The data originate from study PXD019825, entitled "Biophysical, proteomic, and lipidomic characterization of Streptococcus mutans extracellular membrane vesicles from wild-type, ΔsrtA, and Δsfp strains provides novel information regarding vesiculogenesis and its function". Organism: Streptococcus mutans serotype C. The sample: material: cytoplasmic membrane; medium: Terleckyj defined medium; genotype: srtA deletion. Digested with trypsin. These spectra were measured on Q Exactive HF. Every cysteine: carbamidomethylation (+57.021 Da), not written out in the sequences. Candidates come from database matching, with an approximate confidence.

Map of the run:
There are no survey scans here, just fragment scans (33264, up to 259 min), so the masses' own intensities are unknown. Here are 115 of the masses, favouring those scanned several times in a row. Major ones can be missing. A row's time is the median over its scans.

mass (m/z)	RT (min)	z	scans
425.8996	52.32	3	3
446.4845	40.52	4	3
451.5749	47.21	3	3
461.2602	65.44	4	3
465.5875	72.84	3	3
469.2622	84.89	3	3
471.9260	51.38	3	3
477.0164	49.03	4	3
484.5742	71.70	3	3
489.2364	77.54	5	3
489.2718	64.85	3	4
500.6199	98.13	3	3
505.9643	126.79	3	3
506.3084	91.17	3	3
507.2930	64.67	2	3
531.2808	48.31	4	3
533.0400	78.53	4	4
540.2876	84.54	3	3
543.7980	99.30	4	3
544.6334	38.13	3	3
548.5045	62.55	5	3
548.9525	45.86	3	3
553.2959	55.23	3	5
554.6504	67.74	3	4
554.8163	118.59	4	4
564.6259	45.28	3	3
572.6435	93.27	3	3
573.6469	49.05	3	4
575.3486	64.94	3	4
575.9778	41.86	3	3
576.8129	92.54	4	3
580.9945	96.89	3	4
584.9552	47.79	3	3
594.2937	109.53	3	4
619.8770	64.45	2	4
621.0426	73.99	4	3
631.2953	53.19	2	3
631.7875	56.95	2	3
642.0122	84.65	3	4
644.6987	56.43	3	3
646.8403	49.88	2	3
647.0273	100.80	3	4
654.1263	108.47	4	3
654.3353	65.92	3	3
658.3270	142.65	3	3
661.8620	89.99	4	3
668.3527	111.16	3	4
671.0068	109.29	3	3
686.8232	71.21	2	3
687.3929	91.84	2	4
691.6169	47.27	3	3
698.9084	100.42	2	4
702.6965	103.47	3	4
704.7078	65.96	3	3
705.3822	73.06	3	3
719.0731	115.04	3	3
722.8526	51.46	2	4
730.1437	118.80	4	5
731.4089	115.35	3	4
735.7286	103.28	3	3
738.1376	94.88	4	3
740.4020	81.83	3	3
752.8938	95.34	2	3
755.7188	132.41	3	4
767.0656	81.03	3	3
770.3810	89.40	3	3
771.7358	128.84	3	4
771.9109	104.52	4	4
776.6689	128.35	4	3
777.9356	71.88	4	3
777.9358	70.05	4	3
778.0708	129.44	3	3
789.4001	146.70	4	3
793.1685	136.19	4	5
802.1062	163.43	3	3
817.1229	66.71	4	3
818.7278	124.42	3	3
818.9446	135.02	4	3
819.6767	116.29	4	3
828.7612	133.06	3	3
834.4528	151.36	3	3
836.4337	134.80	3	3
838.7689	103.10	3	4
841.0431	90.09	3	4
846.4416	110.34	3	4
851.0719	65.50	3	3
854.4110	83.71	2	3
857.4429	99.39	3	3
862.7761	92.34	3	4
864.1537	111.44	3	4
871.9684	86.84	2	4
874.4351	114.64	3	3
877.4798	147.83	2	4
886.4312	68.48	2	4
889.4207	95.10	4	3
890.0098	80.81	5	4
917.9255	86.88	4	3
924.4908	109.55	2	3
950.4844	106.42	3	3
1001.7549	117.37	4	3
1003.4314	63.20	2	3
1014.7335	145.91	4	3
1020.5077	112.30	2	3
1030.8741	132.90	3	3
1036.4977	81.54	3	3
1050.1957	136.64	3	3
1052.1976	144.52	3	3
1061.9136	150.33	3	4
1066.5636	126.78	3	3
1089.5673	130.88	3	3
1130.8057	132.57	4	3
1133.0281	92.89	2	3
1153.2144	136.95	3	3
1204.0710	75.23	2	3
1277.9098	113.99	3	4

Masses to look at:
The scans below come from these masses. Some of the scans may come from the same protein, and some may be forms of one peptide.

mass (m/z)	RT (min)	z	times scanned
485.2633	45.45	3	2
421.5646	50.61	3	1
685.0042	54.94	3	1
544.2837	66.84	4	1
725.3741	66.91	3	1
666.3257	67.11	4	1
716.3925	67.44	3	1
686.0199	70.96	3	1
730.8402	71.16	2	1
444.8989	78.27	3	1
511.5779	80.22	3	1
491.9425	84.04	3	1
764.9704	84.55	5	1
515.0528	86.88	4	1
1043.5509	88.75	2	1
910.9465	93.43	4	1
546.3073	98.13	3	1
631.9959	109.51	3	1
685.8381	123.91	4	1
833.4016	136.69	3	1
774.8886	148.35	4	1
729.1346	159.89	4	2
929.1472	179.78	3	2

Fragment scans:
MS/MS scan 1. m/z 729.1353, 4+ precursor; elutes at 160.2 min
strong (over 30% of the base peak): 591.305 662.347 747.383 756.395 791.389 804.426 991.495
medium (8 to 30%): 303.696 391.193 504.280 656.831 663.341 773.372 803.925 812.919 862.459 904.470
Best candidate: KEALEFDLVHELSIVAQSIEASLSER - highly likely
Protein: Glutamine--fructose-6-phosphate aminotransferase [isomerizing] (glmS, Q8DTY0)
Ions assigned:
391.193  y3
504.280  y4
591.305  y5
662.347  y6
747.383  b13-H2O(2+)
756.395  b13(2+)
773.372  y7-H2O
791.389  y7
803.925  b14-H2O(2+)
804.426  b14-NH3(2+)
812.919  b14(2+)
862.459  b15(2+)
904.470  y8
991.495  y9

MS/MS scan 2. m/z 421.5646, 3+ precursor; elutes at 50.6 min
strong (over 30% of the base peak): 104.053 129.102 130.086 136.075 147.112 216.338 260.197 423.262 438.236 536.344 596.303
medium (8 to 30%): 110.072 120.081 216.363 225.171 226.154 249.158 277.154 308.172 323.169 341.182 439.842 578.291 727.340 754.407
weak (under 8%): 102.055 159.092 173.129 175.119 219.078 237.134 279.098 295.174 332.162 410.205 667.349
Best candidate: KPDPASMLYLK - almost certain
Protein: Hydrolase (SMU_1278c, Q8DTQ1)
Ions assigned:
104.053  M immonium
129.102  y1-H2O
130.086  y1-NH3
136.075  Y immonium
147.112  y1
219.078  SM internal
226.154  b2
249.158  LY-CO internal
260.197  y2
277.154  LY internal
308.172  y8(3+)
323.169  b3-H2O
332.162  SML internal
341.182  b3
423.262  y3
438.236  b4
536.344  y4
578.291  b6-H2O
596.303  b6
727.340  b7
754.407  y6

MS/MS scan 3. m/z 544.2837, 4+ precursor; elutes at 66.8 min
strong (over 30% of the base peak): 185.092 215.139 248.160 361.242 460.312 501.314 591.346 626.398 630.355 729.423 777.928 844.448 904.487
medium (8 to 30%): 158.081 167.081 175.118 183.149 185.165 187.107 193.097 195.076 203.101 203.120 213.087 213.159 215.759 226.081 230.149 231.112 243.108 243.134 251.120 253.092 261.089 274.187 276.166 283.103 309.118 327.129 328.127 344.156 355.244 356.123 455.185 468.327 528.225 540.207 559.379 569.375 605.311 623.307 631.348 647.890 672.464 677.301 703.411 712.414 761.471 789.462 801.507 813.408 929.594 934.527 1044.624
Best candidate: ETNQFMEIHDKELVVLTK - almost certain
Protein: Glutamine--fructose-6-phosphate aminotransferase [isomerizing] (glmS, Q8DTY0)
Ions assigned:
203.101  a2
213.087  b2-H2O
230.149  y2-H2O
248.160  y2
327.129  b3-H2O
344.156  TNQ internal
361.242  y3
455.185  b4-H2O
460.312  y4
559.379  y5
591.346  y10(2+)
647.890  y11(2+)
672.464  y6
703.411  y12-H2O(2+)
712.414  y12(2+)
777.928  y13(2+)
801.507  y7
929.594  y8
1044.624  y9

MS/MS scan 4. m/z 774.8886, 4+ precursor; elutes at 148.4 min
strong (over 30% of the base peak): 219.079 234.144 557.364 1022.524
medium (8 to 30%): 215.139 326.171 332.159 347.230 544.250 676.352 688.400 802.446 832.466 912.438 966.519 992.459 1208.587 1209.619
Best candidate: SMIETLTDTPVELGIASEWGYNMPLLSK via the M+1 peak - highly likely
Protein: Glutamine--fructose-6-phosphate aminotransferase [isomerizing] (glmS, Q8DTY0)
Ions assigned:
215.139  TL internal
219.079  b2
234.144  y2
326.171  PVE internal
332.159  b3
347.230  y3
544.250  b5-H2O
557.364  y5
688.400  y6
802.446  y7
992.459  b9
1022.524  y9

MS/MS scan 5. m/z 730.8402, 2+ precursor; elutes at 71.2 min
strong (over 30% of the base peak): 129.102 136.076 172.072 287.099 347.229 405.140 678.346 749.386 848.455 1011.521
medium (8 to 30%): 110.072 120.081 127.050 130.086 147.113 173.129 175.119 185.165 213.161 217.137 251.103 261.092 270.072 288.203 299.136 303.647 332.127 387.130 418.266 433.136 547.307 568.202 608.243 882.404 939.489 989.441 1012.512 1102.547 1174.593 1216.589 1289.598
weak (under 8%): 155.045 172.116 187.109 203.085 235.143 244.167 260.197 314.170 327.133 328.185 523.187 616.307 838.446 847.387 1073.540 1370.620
Best candidate: GNDYYVAMEASLK - almost certain
Protein: Glutamine--fructose-6-phosphate aminotransferase [isomerizing] (glmS, Q8DTY0)
Ions assigned:
129.102  y1-H2O
130.086  y1-NH3
136.076  Y immonium
147.113  y1
155.045  b2-NH3
172.072  b2
203.085  AM internal
260.197  y2
261.092  ME internal
270.072  b3-NH3
287.099  b3
327.133  YY internal
332.127  AME internal
347.229  y3
418.266  y4
433.136  b4-NH3
547.307  y5
678.346  y6
749.386  y7
848.455  y8
1011.521  y9
1289.598  y11
Probably co-isolated: MINYTSTFTLNR/2 at m/z 730.87, with y1 175.119, y7 838.446, y8 939.489, y9 1102.547, y10 1216.589

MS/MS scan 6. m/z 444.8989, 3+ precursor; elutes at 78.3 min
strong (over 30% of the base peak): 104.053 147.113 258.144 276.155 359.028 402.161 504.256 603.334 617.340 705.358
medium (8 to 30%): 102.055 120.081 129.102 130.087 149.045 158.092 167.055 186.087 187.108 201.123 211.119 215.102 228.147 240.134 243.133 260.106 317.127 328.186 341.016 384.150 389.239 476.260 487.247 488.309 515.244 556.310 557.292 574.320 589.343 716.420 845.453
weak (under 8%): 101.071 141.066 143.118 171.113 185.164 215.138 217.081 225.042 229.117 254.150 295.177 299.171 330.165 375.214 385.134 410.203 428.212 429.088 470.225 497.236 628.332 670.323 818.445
Best candidate: NATDILMQGLEK - almost certain
Protein: Glutamine--fructose-6-phosphate aminotransferase [isomerizing] (glmS, Q8DTY0)
Ions assigned:
101.071  Q immonium
102.055  E immonium
104.053  M immonium
129.102  y1-H2O
130.087  y1-NH3
147.113  y1
158.092  a2
186.087  b2
258.144  y2-H2O
276.155  y2
299.171  QGL internal
317.127  MQG internal
330.165  TDI internal
384.150  b4-H2O
385.134  b4-NH3
389.239  y3
402.161  b4
428.212  QGLE internal
487.247  a5
497.236  b5-H2O
515.244  b5
556.310  y5-H2O
557.292  y5-NH3
574.320  y5
628.332  b6
705.358  y6
818.445  y7
Probably co-isolated: ARFEILDVIEK/3 at m/z 444.92, with b2 228.147, b3 375.214, y4 488.309, b4 504.256, y5 603.334, b5 617.340, y6 716.420, b7 845.453

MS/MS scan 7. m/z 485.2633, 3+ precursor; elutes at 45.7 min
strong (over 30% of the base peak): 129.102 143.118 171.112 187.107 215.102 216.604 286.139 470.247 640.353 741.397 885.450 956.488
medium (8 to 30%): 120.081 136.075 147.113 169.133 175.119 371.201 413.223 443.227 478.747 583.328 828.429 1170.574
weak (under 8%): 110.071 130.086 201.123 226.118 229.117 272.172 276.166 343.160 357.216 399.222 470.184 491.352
Best candidate: IGIDVAGSTGIGHTR - almost certain
Protein: Glutamine--fructose-6-phosphate aminotransferase [isomerizing] (glmS, Q8DTY0)
Ions assigned:
110.071  H immonium
143.118  a2
171.112  b2
175.119  y1
187.107  DV-CO internal
201.123  ID-CO internal
215.102  DV internal
229.117  ID internal
276.166  y2
286.139  GID internal
343.160  DVAG internal
371.201  y7(2+)
399.222  b4
413.223  y3
443.227  y9(2+)
470.247  y4
478.747  y10(2+)
583.328  y5
640.353  y6
741.397  y7
828.429  y8
885.450  y9
956.488  y10
1170.574  y12

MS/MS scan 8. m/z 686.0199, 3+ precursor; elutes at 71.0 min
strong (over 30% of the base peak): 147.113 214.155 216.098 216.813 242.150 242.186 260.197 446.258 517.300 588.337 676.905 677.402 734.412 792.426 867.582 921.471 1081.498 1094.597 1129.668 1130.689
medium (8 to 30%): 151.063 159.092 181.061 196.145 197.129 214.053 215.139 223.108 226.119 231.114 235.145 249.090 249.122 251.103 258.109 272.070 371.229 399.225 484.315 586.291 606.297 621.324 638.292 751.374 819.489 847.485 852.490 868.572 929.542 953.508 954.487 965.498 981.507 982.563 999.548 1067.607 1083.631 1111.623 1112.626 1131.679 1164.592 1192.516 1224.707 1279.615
Best candidate: LKEISYIQCEGFAAGELK - almost certain
Protein: Glutamine--fructose-6-phosphate aminotransferase [isomerizing] (glmS, Q8DTY0)
Ions assigned:
147.113  y1
242.186  b2
258.109  AGE internal
260.197  y2
371.229  b3
446.258  y4
484.315  b4
517.300  y5
588.337  y6
734.412  b6
792.426  y8
847.485  b7
921.471  y9
1081.498  y10
1192.516  y11-NH3

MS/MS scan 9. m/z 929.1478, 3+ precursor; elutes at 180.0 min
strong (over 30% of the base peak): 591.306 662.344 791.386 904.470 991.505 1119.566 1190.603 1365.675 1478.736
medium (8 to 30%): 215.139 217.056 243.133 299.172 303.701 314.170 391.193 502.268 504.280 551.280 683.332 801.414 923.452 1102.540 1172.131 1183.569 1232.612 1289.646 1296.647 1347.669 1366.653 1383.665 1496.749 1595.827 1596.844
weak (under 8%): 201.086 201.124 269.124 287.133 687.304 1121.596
Compared with scan 1, this peptide measures about 128.09 Da lighter. The peaks in common include scan 1's y3, y4, y5, y6, y7, y8 and y9.
Best candidate: EALEFDLVHELSIVAQSIEASLSER - almost certain
Protein: Glutamine--fructose-6-phosphate aminotransferase [isomerizing] (glmS, Q8DTY0)
Ions assigned:
201.086  b2
201.124  LS internal
215.139  LE-CO internal
243.133  LE internal
287.133  y2-NH3
299.172  VAQ internal
314.170  b3
391.193  y3
504.280  y4
551.280  y10-H2O(2+)
591.306  y5
662.344  y6
683.332  b12-H2O(2+)
687.304  b6-H2O
791.386  y7
904.470  y8
991.505  y9
1102.540  y10-NH3
1119.566  y10
1172.131  y21(2+)
1183.569  b10
1190.603  y11
1232.612  b23-H2O(2+)
1289.646  y12
1296.647  b11
1365.675  b12-H2O
1383.665  b12
1478.736  b13-H2O
1496.749  b13
1595.827  b14

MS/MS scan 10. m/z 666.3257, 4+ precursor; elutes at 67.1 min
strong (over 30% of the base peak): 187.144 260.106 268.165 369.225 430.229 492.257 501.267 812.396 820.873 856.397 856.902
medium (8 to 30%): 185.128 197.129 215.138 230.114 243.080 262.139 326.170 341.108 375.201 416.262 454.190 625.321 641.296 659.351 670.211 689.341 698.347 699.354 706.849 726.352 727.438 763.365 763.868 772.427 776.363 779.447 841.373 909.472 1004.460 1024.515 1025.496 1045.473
Best candidate: NKIEHRDDIQYPFYDSFPGYR via the M+2 peak - highly likely
Protein: Cobalamin-independent methionine synthase II family protein (IGS65_001245, A0AAX1K2Z1)
Ions assigned:
492.257  y4
625.321  b10(2+)
698.347  b11-NH3(2+)
706.849  b11(2+)
726.352  y6
841.373  y7
1004.460  y8

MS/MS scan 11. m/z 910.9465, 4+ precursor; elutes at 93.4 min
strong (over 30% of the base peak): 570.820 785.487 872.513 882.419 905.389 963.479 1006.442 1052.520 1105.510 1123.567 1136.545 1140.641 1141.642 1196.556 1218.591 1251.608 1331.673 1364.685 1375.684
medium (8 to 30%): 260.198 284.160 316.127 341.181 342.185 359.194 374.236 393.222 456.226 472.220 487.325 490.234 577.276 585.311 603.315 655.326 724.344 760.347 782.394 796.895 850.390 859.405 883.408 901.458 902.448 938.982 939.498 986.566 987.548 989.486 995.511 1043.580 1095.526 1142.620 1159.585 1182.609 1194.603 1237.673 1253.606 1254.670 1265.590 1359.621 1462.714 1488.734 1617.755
Best candidate: unassigned

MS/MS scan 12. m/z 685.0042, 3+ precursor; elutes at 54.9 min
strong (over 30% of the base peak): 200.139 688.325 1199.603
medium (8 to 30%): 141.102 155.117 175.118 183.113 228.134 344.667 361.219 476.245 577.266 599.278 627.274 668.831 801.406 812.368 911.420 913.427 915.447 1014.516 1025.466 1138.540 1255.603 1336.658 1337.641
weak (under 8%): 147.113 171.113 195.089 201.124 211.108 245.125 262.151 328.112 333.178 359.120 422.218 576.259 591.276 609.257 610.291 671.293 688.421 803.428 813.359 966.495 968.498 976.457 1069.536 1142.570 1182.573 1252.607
Best candidate: NISDSSLHGQVNLPDDVSR - almost certain
Protein: Amidase (IGS65_002230, A0AAX1K3M6)
Ions assigned:
175.118  y1
183.113  IS-H2O internal
195.089  HG internal
200.139  a2
201.124  IS internal
211.108  b2-NH3
228.134  b2
245.125  y2-NH3
262.151  y2
328.112  PDD internal
344.667  y6(2+)
361.219  y3
476.245  y4
591.276  y5
668.831  y12(2+)
671.293  y6-NH3
688.325  y6
801.406  y7
911.420  b9
913.427  y17(2+)
915.447  y8
1014.516  y9
1138.540  b11
1142.570  y10
1182.573  y11-NH3
1199.603  y11
1252.607  b12
1336.658  y12

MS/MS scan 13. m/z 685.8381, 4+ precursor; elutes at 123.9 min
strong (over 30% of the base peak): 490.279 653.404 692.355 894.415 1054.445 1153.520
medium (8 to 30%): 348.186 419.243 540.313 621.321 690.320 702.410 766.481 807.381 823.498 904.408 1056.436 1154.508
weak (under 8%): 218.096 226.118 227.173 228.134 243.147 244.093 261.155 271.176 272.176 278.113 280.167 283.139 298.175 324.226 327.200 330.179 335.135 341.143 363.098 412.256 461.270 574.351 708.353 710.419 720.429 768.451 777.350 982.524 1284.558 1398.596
Best candidate: NKSPLLIGLGEGYNMVCSDAMAMIR - almost certain
Protein: Glutamine--fructose-6-phosphate aminotransferase [isomerizing] (glmS, Q8DTY0)
Ions assigned:
226.118  b2-NH3
227.173  LL internal
228.134  GLG internal
243.147  b2
244.093  GEG internal
271.176  y2-NH3
278.113  YN internal
280.167  SPL-H2O internal
298.175  SPL internal
324.226  PLL internal
327.200  b6(2+)
330.179  b3
335.135  GYN internal
363.098  CSD internal
412.256  b8(2+)
419.243  y3
490.279  y4
540.313  b5
621.321  y5
653.404  b6
692.355  y6
766.481  b7
807.381  y7
823.498  b8
894.415  y8
1054.445  y9
1153.520  y10
1284.558  y11
1398.596  y12

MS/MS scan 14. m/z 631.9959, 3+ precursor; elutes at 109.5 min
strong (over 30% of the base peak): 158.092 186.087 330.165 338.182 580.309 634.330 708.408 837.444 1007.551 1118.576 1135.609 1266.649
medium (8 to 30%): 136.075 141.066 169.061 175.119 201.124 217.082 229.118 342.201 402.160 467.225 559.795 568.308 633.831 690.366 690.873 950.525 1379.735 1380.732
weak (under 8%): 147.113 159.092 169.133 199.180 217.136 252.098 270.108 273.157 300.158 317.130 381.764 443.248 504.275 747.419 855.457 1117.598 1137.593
Relative to scan 6, this peptide measures about 561.29 Da heavier. Shared peaks include scan 6's b2 and b4. Shifted by that mass: scan 6's y1 to 708.408 (y5 here), y2 to 837.444 (y6 here), y3 to 950.525 (y7 here), y5 to 1135.609 (y9 here), y6 to 1266.649 (y10 here).
Best candidate: NATDILMQGLEKLEYR - almost certain
Protein: Glutamine--fructose-6-phosphate aminotransferase [isomerizing] (glmS, Q8DTY0)
Ions assigned:
136.075  Y immonium
158.092  a2
169.061  b2-NH3
175.119  y1
186.087  b2
201.124  DI-CO internal
217.082  TD internal
229.118  DI internal
270.108  b3-NH3
330.165  TDI internal
338.182  y2
342.201  DIL internal
402.160  b4
443.248  TDIL internal
467.225  y3
504.275  y8(2+)
559.795  y9-NH3(2+)
568.308  y9(2+)
580.309  y4
633.831  y10(2+)
634.330  y10(2+) 13C
690.366  y11(2+)
690.873  y11(2+) 13C
708.408  y5
837.444  y6
950.525  y7
1007.551  y8
1117.598  y9-H2O
1118.576  y9-NH3
1135.609  y9
1266.649  y10
1379.735  y11

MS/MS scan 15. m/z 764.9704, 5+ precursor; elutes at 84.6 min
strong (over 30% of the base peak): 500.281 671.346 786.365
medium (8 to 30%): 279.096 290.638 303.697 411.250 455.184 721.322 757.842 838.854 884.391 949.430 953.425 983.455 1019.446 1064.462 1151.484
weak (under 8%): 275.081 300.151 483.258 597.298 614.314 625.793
Best candidate: ETNQFMEIHDKELVVLTKDTAQVSDYDGNPVER - highly likely
Protein: Glutamine--fructose-6-phosphate aminotransferase [isomerizing] (glmS, Q8DTY0)
Ions assigned:
279.096  DY internal
455.184  b4-H2O
483.258  y4-NH3
500.281  y4
597.298  y5-NH3
614.314  y5
625.793  y11(2+)
671.346  y6
786.365  y7
949.430  y8
1064.462  y9
1151.484  y10

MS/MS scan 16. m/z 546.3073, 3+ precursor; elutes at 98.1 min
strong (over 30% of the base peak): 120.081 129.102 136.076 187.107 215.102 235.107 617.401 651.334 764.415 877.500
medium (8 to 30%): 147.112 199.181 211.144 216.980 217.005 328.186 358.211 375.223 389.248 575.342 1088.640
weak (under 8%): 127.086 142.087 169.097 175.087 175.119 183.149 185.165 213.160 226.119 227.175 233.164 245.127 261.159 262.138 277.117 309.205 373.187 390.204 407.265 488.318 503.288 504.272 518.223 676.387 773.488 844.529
Best candidate: DFTGKPFAGVPLFLK - highly likely
Protein: Amidase (IGS65_002230, A0AAX1K3M6)
Ions assigned:
120.081  F immonium
129.102  y1-H2O
147.112  y1
235.107  a2
309.205  y5(2+)
358.211  PLF internal
373.187  PFAG internal
407.265  y3
617.401  y5
773.488  y7
844.529  y8
1088.640  y10

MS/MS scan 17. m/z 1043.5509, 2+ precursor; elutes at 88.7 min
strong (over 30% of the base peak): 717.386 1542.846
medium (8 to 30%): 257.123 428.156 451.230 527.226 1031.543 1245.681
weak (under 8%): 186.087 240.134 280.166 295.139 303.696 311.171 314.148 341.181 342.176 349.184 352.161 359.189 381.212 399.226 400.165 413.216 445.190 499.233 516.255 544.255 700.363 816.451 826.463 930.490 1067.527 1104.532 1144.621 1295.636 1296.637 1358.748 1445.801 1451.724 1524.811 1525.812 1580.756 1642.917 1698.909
Best candidate: ANAMGVPSLTITNVPGSTLSR - almost certain
Protein: Glutamine--fructose-6-phosphate aminotransferase [isomerizing] (glmS, Q8DTY0)
Ions assigned:
186.087  b2
257.123  b3
311.171  NVP internal
341.181  GVPS internal
359.189  GSTL internal
428.156  b5-NH3
445.190  b5
516.255  a6
527.226  b6-NH3
544.255  b6
700.363  y7-NH3
717.386  y7
816.451  y8
930.490  y9
1031.543  y10
1144.621  y11
1245.681  y12
1358.748  y13
1445.801  y14
1524.811  y15-H2O
1525.812  y15-NH3
1542.846  y15
1698.909  y17

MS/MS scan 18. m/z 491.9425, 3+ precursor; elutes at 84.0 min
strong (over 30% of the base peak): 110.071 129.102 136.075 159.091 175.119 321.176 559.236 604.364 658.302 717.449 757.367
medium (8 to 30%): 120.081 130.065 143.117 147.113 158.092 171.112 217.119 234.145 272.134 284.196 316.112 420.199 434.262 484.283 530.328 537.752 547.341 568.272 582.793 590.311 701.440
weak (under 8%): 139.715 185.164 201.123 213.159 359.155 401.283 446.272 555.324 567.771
Best candidate: DKDAEVVLGLLSSK - almost certain
Protein: Cobalamin-independent methionine synthase II family protein (IGS65_001245, A0AAX1K2Z1)
Ions assigned:
129.102  y1-H2O
143.117  LG-CO internal
147.113  y1
171.112  LG internal
185.164  VL-CO internal
201.123  LS internal
213.159  VL internal
217.119  y2-NH3
234.145  y2
284.196  LGL internal
316.112  DAE internal
321.176  y3
359.155  b3
434.262  y4
547.341  y5
559.236  b5
604.364  y6
658.302  b6
717.449  y7
757.367  b7

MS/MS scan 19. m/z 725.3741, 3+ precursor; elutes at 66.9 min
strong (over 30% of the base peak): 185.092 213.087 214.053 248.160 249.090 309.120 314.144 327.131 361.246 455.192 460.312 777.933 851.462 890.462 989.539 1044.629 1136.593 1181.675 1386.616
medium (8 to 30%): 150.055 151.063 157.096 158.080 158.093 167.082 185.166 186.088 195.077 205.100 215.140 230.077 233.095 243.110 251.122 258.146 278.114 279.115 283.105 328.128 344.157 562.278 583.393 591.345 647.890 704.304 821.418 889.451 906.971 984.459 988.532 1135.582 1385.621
The same neutral mass as scan 3, in a different charge state and at about the same time. Shared peaks include that scan's y2, y3, y4, y9, y10(2+), y11(2+) and y13(2+).
Best candidate: ETNQFMEIHDKELVVLTK - highly likely
Protein: Glutamine--fructose-6-phosphate aminotransferase [isomerizing] (glmS, Q8DTY0)
Ions assigned:
213.087  b2-H2O
248.160  y2
327.131  b3-H2O
344.157  TNQ internal
361.246  y3
455.192  b4-H2O
460.312  y4
591.345  y10(2+)
647.890  y11(2+)
777.933  y13(2+)
851.462  y14(2+)
906.971  y15-NH3(2+)
1044.629  y9
1181.675  y10

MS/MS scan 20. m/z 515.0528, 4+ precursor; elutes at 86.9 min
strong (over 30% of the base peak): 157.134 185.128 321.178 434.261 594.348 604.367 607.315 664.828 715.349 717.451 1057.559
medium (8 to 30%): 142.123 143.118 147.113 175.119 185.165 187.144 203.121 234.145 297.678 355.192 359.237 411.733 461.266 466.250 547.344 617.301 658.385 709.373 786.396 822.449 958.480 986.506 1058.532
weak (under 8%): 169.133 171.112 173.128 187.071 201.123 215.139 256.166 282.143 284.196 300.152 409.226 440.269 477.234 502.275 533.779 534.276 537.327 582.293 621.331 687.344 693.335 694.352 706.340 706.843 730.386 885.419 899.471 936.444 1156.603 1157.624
Against scan 18, this peptide measures about 583.38 Da heavier. The peaks in common include scan 18's y1, y2, y3, y4, y5, y6 and y7.
Best candidate: ALASLKDKDAEVVLGLLSSK - almost certain
Protein: Cobalamin-independent methionine synthase II family protein (IGS65_001245, A0AAX1K2Z1)
Ions assigned:
147.113  y1
157.134  a2
185.128  b2
234.145  y2
256.166  b3
284.196  LGL internal
321.178  y3
434.261  y4
547.344  y5
604.367  y6
717.451  y7

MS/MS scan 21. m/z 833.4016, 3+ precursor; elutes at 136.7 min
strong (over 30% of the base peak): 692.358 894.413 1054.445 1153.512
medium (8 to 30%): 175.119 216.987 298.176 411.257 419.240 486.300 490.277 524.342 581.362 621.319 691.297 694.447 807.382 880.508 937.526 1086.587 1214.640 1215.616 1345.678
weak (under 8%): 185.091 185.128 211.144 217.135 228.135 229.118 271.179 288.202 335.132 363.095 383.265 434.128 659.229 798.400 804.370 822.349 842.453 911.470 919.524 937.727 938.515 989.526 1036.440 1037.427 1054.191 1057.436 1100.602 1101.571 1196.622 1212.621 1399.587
Against scan 13, this peptide measures about 242.14 Da lighter. Shared peaks include that scan's y3, y4, y5, y6, y7, y8, y9 and y10. Shifted by that mass: scan 13's b5 to 298.176 (b3 here), b6 to 411.257 (b4 here), b7 to 524.342 (b5 here), b8 to 581.362 (b6 here).
Best candidate: SPLLIGLGEGYNMVCSDAMAMIR - almost certain
Protein: Glutamine--fructose-6-phosphate aminotransferase [isomerizing] (glmS, Q8DTY0)
Ions assigned:
175.119  y1
185.091  b2
211.144  PL internal
228.135  GLG internal
271.179  y2-NH3
288.202  y2
298.176  b3
335.132  GYN internal
363.095  CSD internal
383.265  a4
411.257  b4
419.240  y3
490.277  y4
524.342  b5
581.362  b6
621.319  y5
691.297  y12-NH3(2+)
692.358  y6
694.447  b7
807.382  y7
880.508  b9
894.413  y8
919.524  b10-H2O
937.526  b10
1036.440  y9-H2O
1037.427  y9-NH3
1054.445  y9
1100.602  b11
1153.512  y10
1196.622  b12-H2O
1214.640  b12
1345.678  b13

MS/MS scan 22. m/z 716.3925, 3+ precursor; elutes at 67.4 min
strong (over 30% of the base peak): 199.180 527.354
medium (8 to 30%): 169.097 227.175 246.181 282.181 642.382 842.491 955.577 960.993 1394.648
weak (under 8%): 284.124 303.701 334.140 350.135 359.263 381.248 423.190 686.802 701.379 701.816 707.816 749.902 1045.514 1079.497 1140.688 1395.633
Best candidate: LISTYADENGKLTVDPAIVK - highly likely
Protein: Glutamine--fructose-6-phosphate aminotransferase [isomerizing] (glmS, Q8DTY0) (or a close relative)
Ions assigned:
169.097  PA internal
199.180  a2
227.175  b2
246.181  y2
282.181  PAI internal
284.124  DPA internal
350.135  YAD internal
359.263  y3
381.248  PAIV internal
527.354  y5
642.382  y6
749.902  y14(2+)
842.491  y8
955.577  y9
960.993  y18(2+)
1140.688  y11

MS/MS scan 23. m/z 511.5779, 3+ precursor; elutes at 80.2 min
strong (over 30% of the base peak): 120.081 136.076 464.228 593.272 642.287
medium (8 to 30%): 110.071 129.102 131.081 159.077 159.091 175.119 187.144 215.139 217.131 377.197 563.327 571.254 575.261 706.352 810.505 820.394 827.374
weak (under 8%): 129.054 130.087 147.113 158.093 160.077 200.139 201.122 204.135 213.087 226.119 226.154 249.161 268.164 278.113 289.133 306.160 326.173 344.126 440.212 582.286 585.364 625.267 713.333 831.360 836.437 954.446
Best candidate: MPDLNAANLESAMR - almost certain
Protein: Large ribosomal subunit protein uL11 (rplK, Q8DSX9)
Ions assigned:
131.081  SA-CO internal
158.093  y1-NH3
159.077  SA internal
175.119  y1
213.087  PD internal
289.133  y2-NH3
306.160  y2
326.173  PDL internal
344.126  b3
377.197  y3
440.212  PDLN internal
464.228  y4
571.254  b5
575.261  y5-H2O
582.286  PDLNAA internal
593.272  y5
625.267  b6-NH3
642.287  b6
706.352  y6
713.333  b7
820.394  y7
827.374  b8

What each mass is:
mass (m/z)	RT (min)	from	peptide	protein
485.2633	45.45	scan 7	IGIDVAGSTGIGHTR	glmS
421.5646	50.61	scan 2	KPDPASMLYLK	Hydrolase (Q8DTQ1)
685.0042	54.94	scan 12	NISDSSLHGQVNLPDDVSR	Amidase (A0AAX1K3M6)
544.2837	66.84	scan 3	ETNQFMEIHDKELVVLTK	glmS
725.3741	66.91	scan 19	ETNQFMEIHDKELVVLTK	glmS
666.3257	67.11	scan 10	NKIEHRDDIQYPFYDSFPGYR via the M+2 peak	Cobalamin-independent methionine synthase II family protein (A0AAX1K2Z1)
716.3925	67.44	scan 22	LISTYADENGKLTVDPAIVK	glmS (or a close relative)
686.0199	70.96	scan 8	LKEISYIQCEGFAAGELK	glmS
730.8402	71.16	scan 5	GNDYYVAMEASLK	glmS
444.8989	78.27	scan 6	NATDILMQGLEK	glmS
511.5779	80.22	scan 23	MPDLNAANLESAMR	rplK
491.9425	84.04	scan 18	DKDAEVVLGLLSSK	Cobalamin-independent methionine synthase II family protein (A0AAX1K2Z1)
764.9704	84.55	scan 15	ETNQFMEIHDKELVVLTKDTAQVSDYDGNPVER	glmS
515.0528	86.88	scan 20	ALASLKDKDAEVVLGLLSSK	Cobalamin-independent methionine synthase II family protein (A0AAX1K2Z1)
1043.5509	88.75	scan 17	ANAMGVPSLTITNVPGSTLSR	glmS
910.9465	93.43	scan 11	unknown	-
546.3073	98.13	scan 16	DFTGKPFAGVPLFLK	Amidase (A0AAX1K3M6)
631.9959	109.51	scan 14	NATDILMQGLEKLEYR	glmS
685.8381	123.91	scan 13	NKSPLLIGLGEGYNMVCSDAMAMIR	glmS
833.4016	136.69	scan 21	SPLLIGLGEGYNMVCSDAMAMIR	glmS
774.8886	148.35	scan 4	SMIETLTDTPVELGIASEWGYNMPLLSK via the M+1 peak	glmS
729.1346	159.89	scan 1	KEALEFDLVHELSIVAQSIEASLSER	glmS
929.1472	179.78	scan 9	EALEFDLVHELSIVAQSIEASLSER	glmS

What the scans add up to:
- Scans 1, 3, 4, 5, 6, 7, 8, 9, 13, 14, 15, 17, 19, 21 and 22: 14 peptides of Glutamine--fructose-6-phosphate aminotransferase [isomerizing] (glmS, Q8DTY0). These scans cover residues 12-27, 59-73, 175-232, 267-286, 311-338, 361-381, 424-449 and 472-502 of its 604 residues. 1 of the peptides could also come from a close relative.
- Scans 10, 18 and 20: 3 peptides of Cobalamin-independent methionine synthase II family protein (IGS65_001245, A0AAX1K2Z1). These scans cover residues 23-43 and 298-317 of its 381 residues.
- Scans 12 and 16: 2 peptides of Amidase (IGS65_002230, A0AAX1K3M6). These scans cover residues 57-71 and 124-142 of its 480 residues.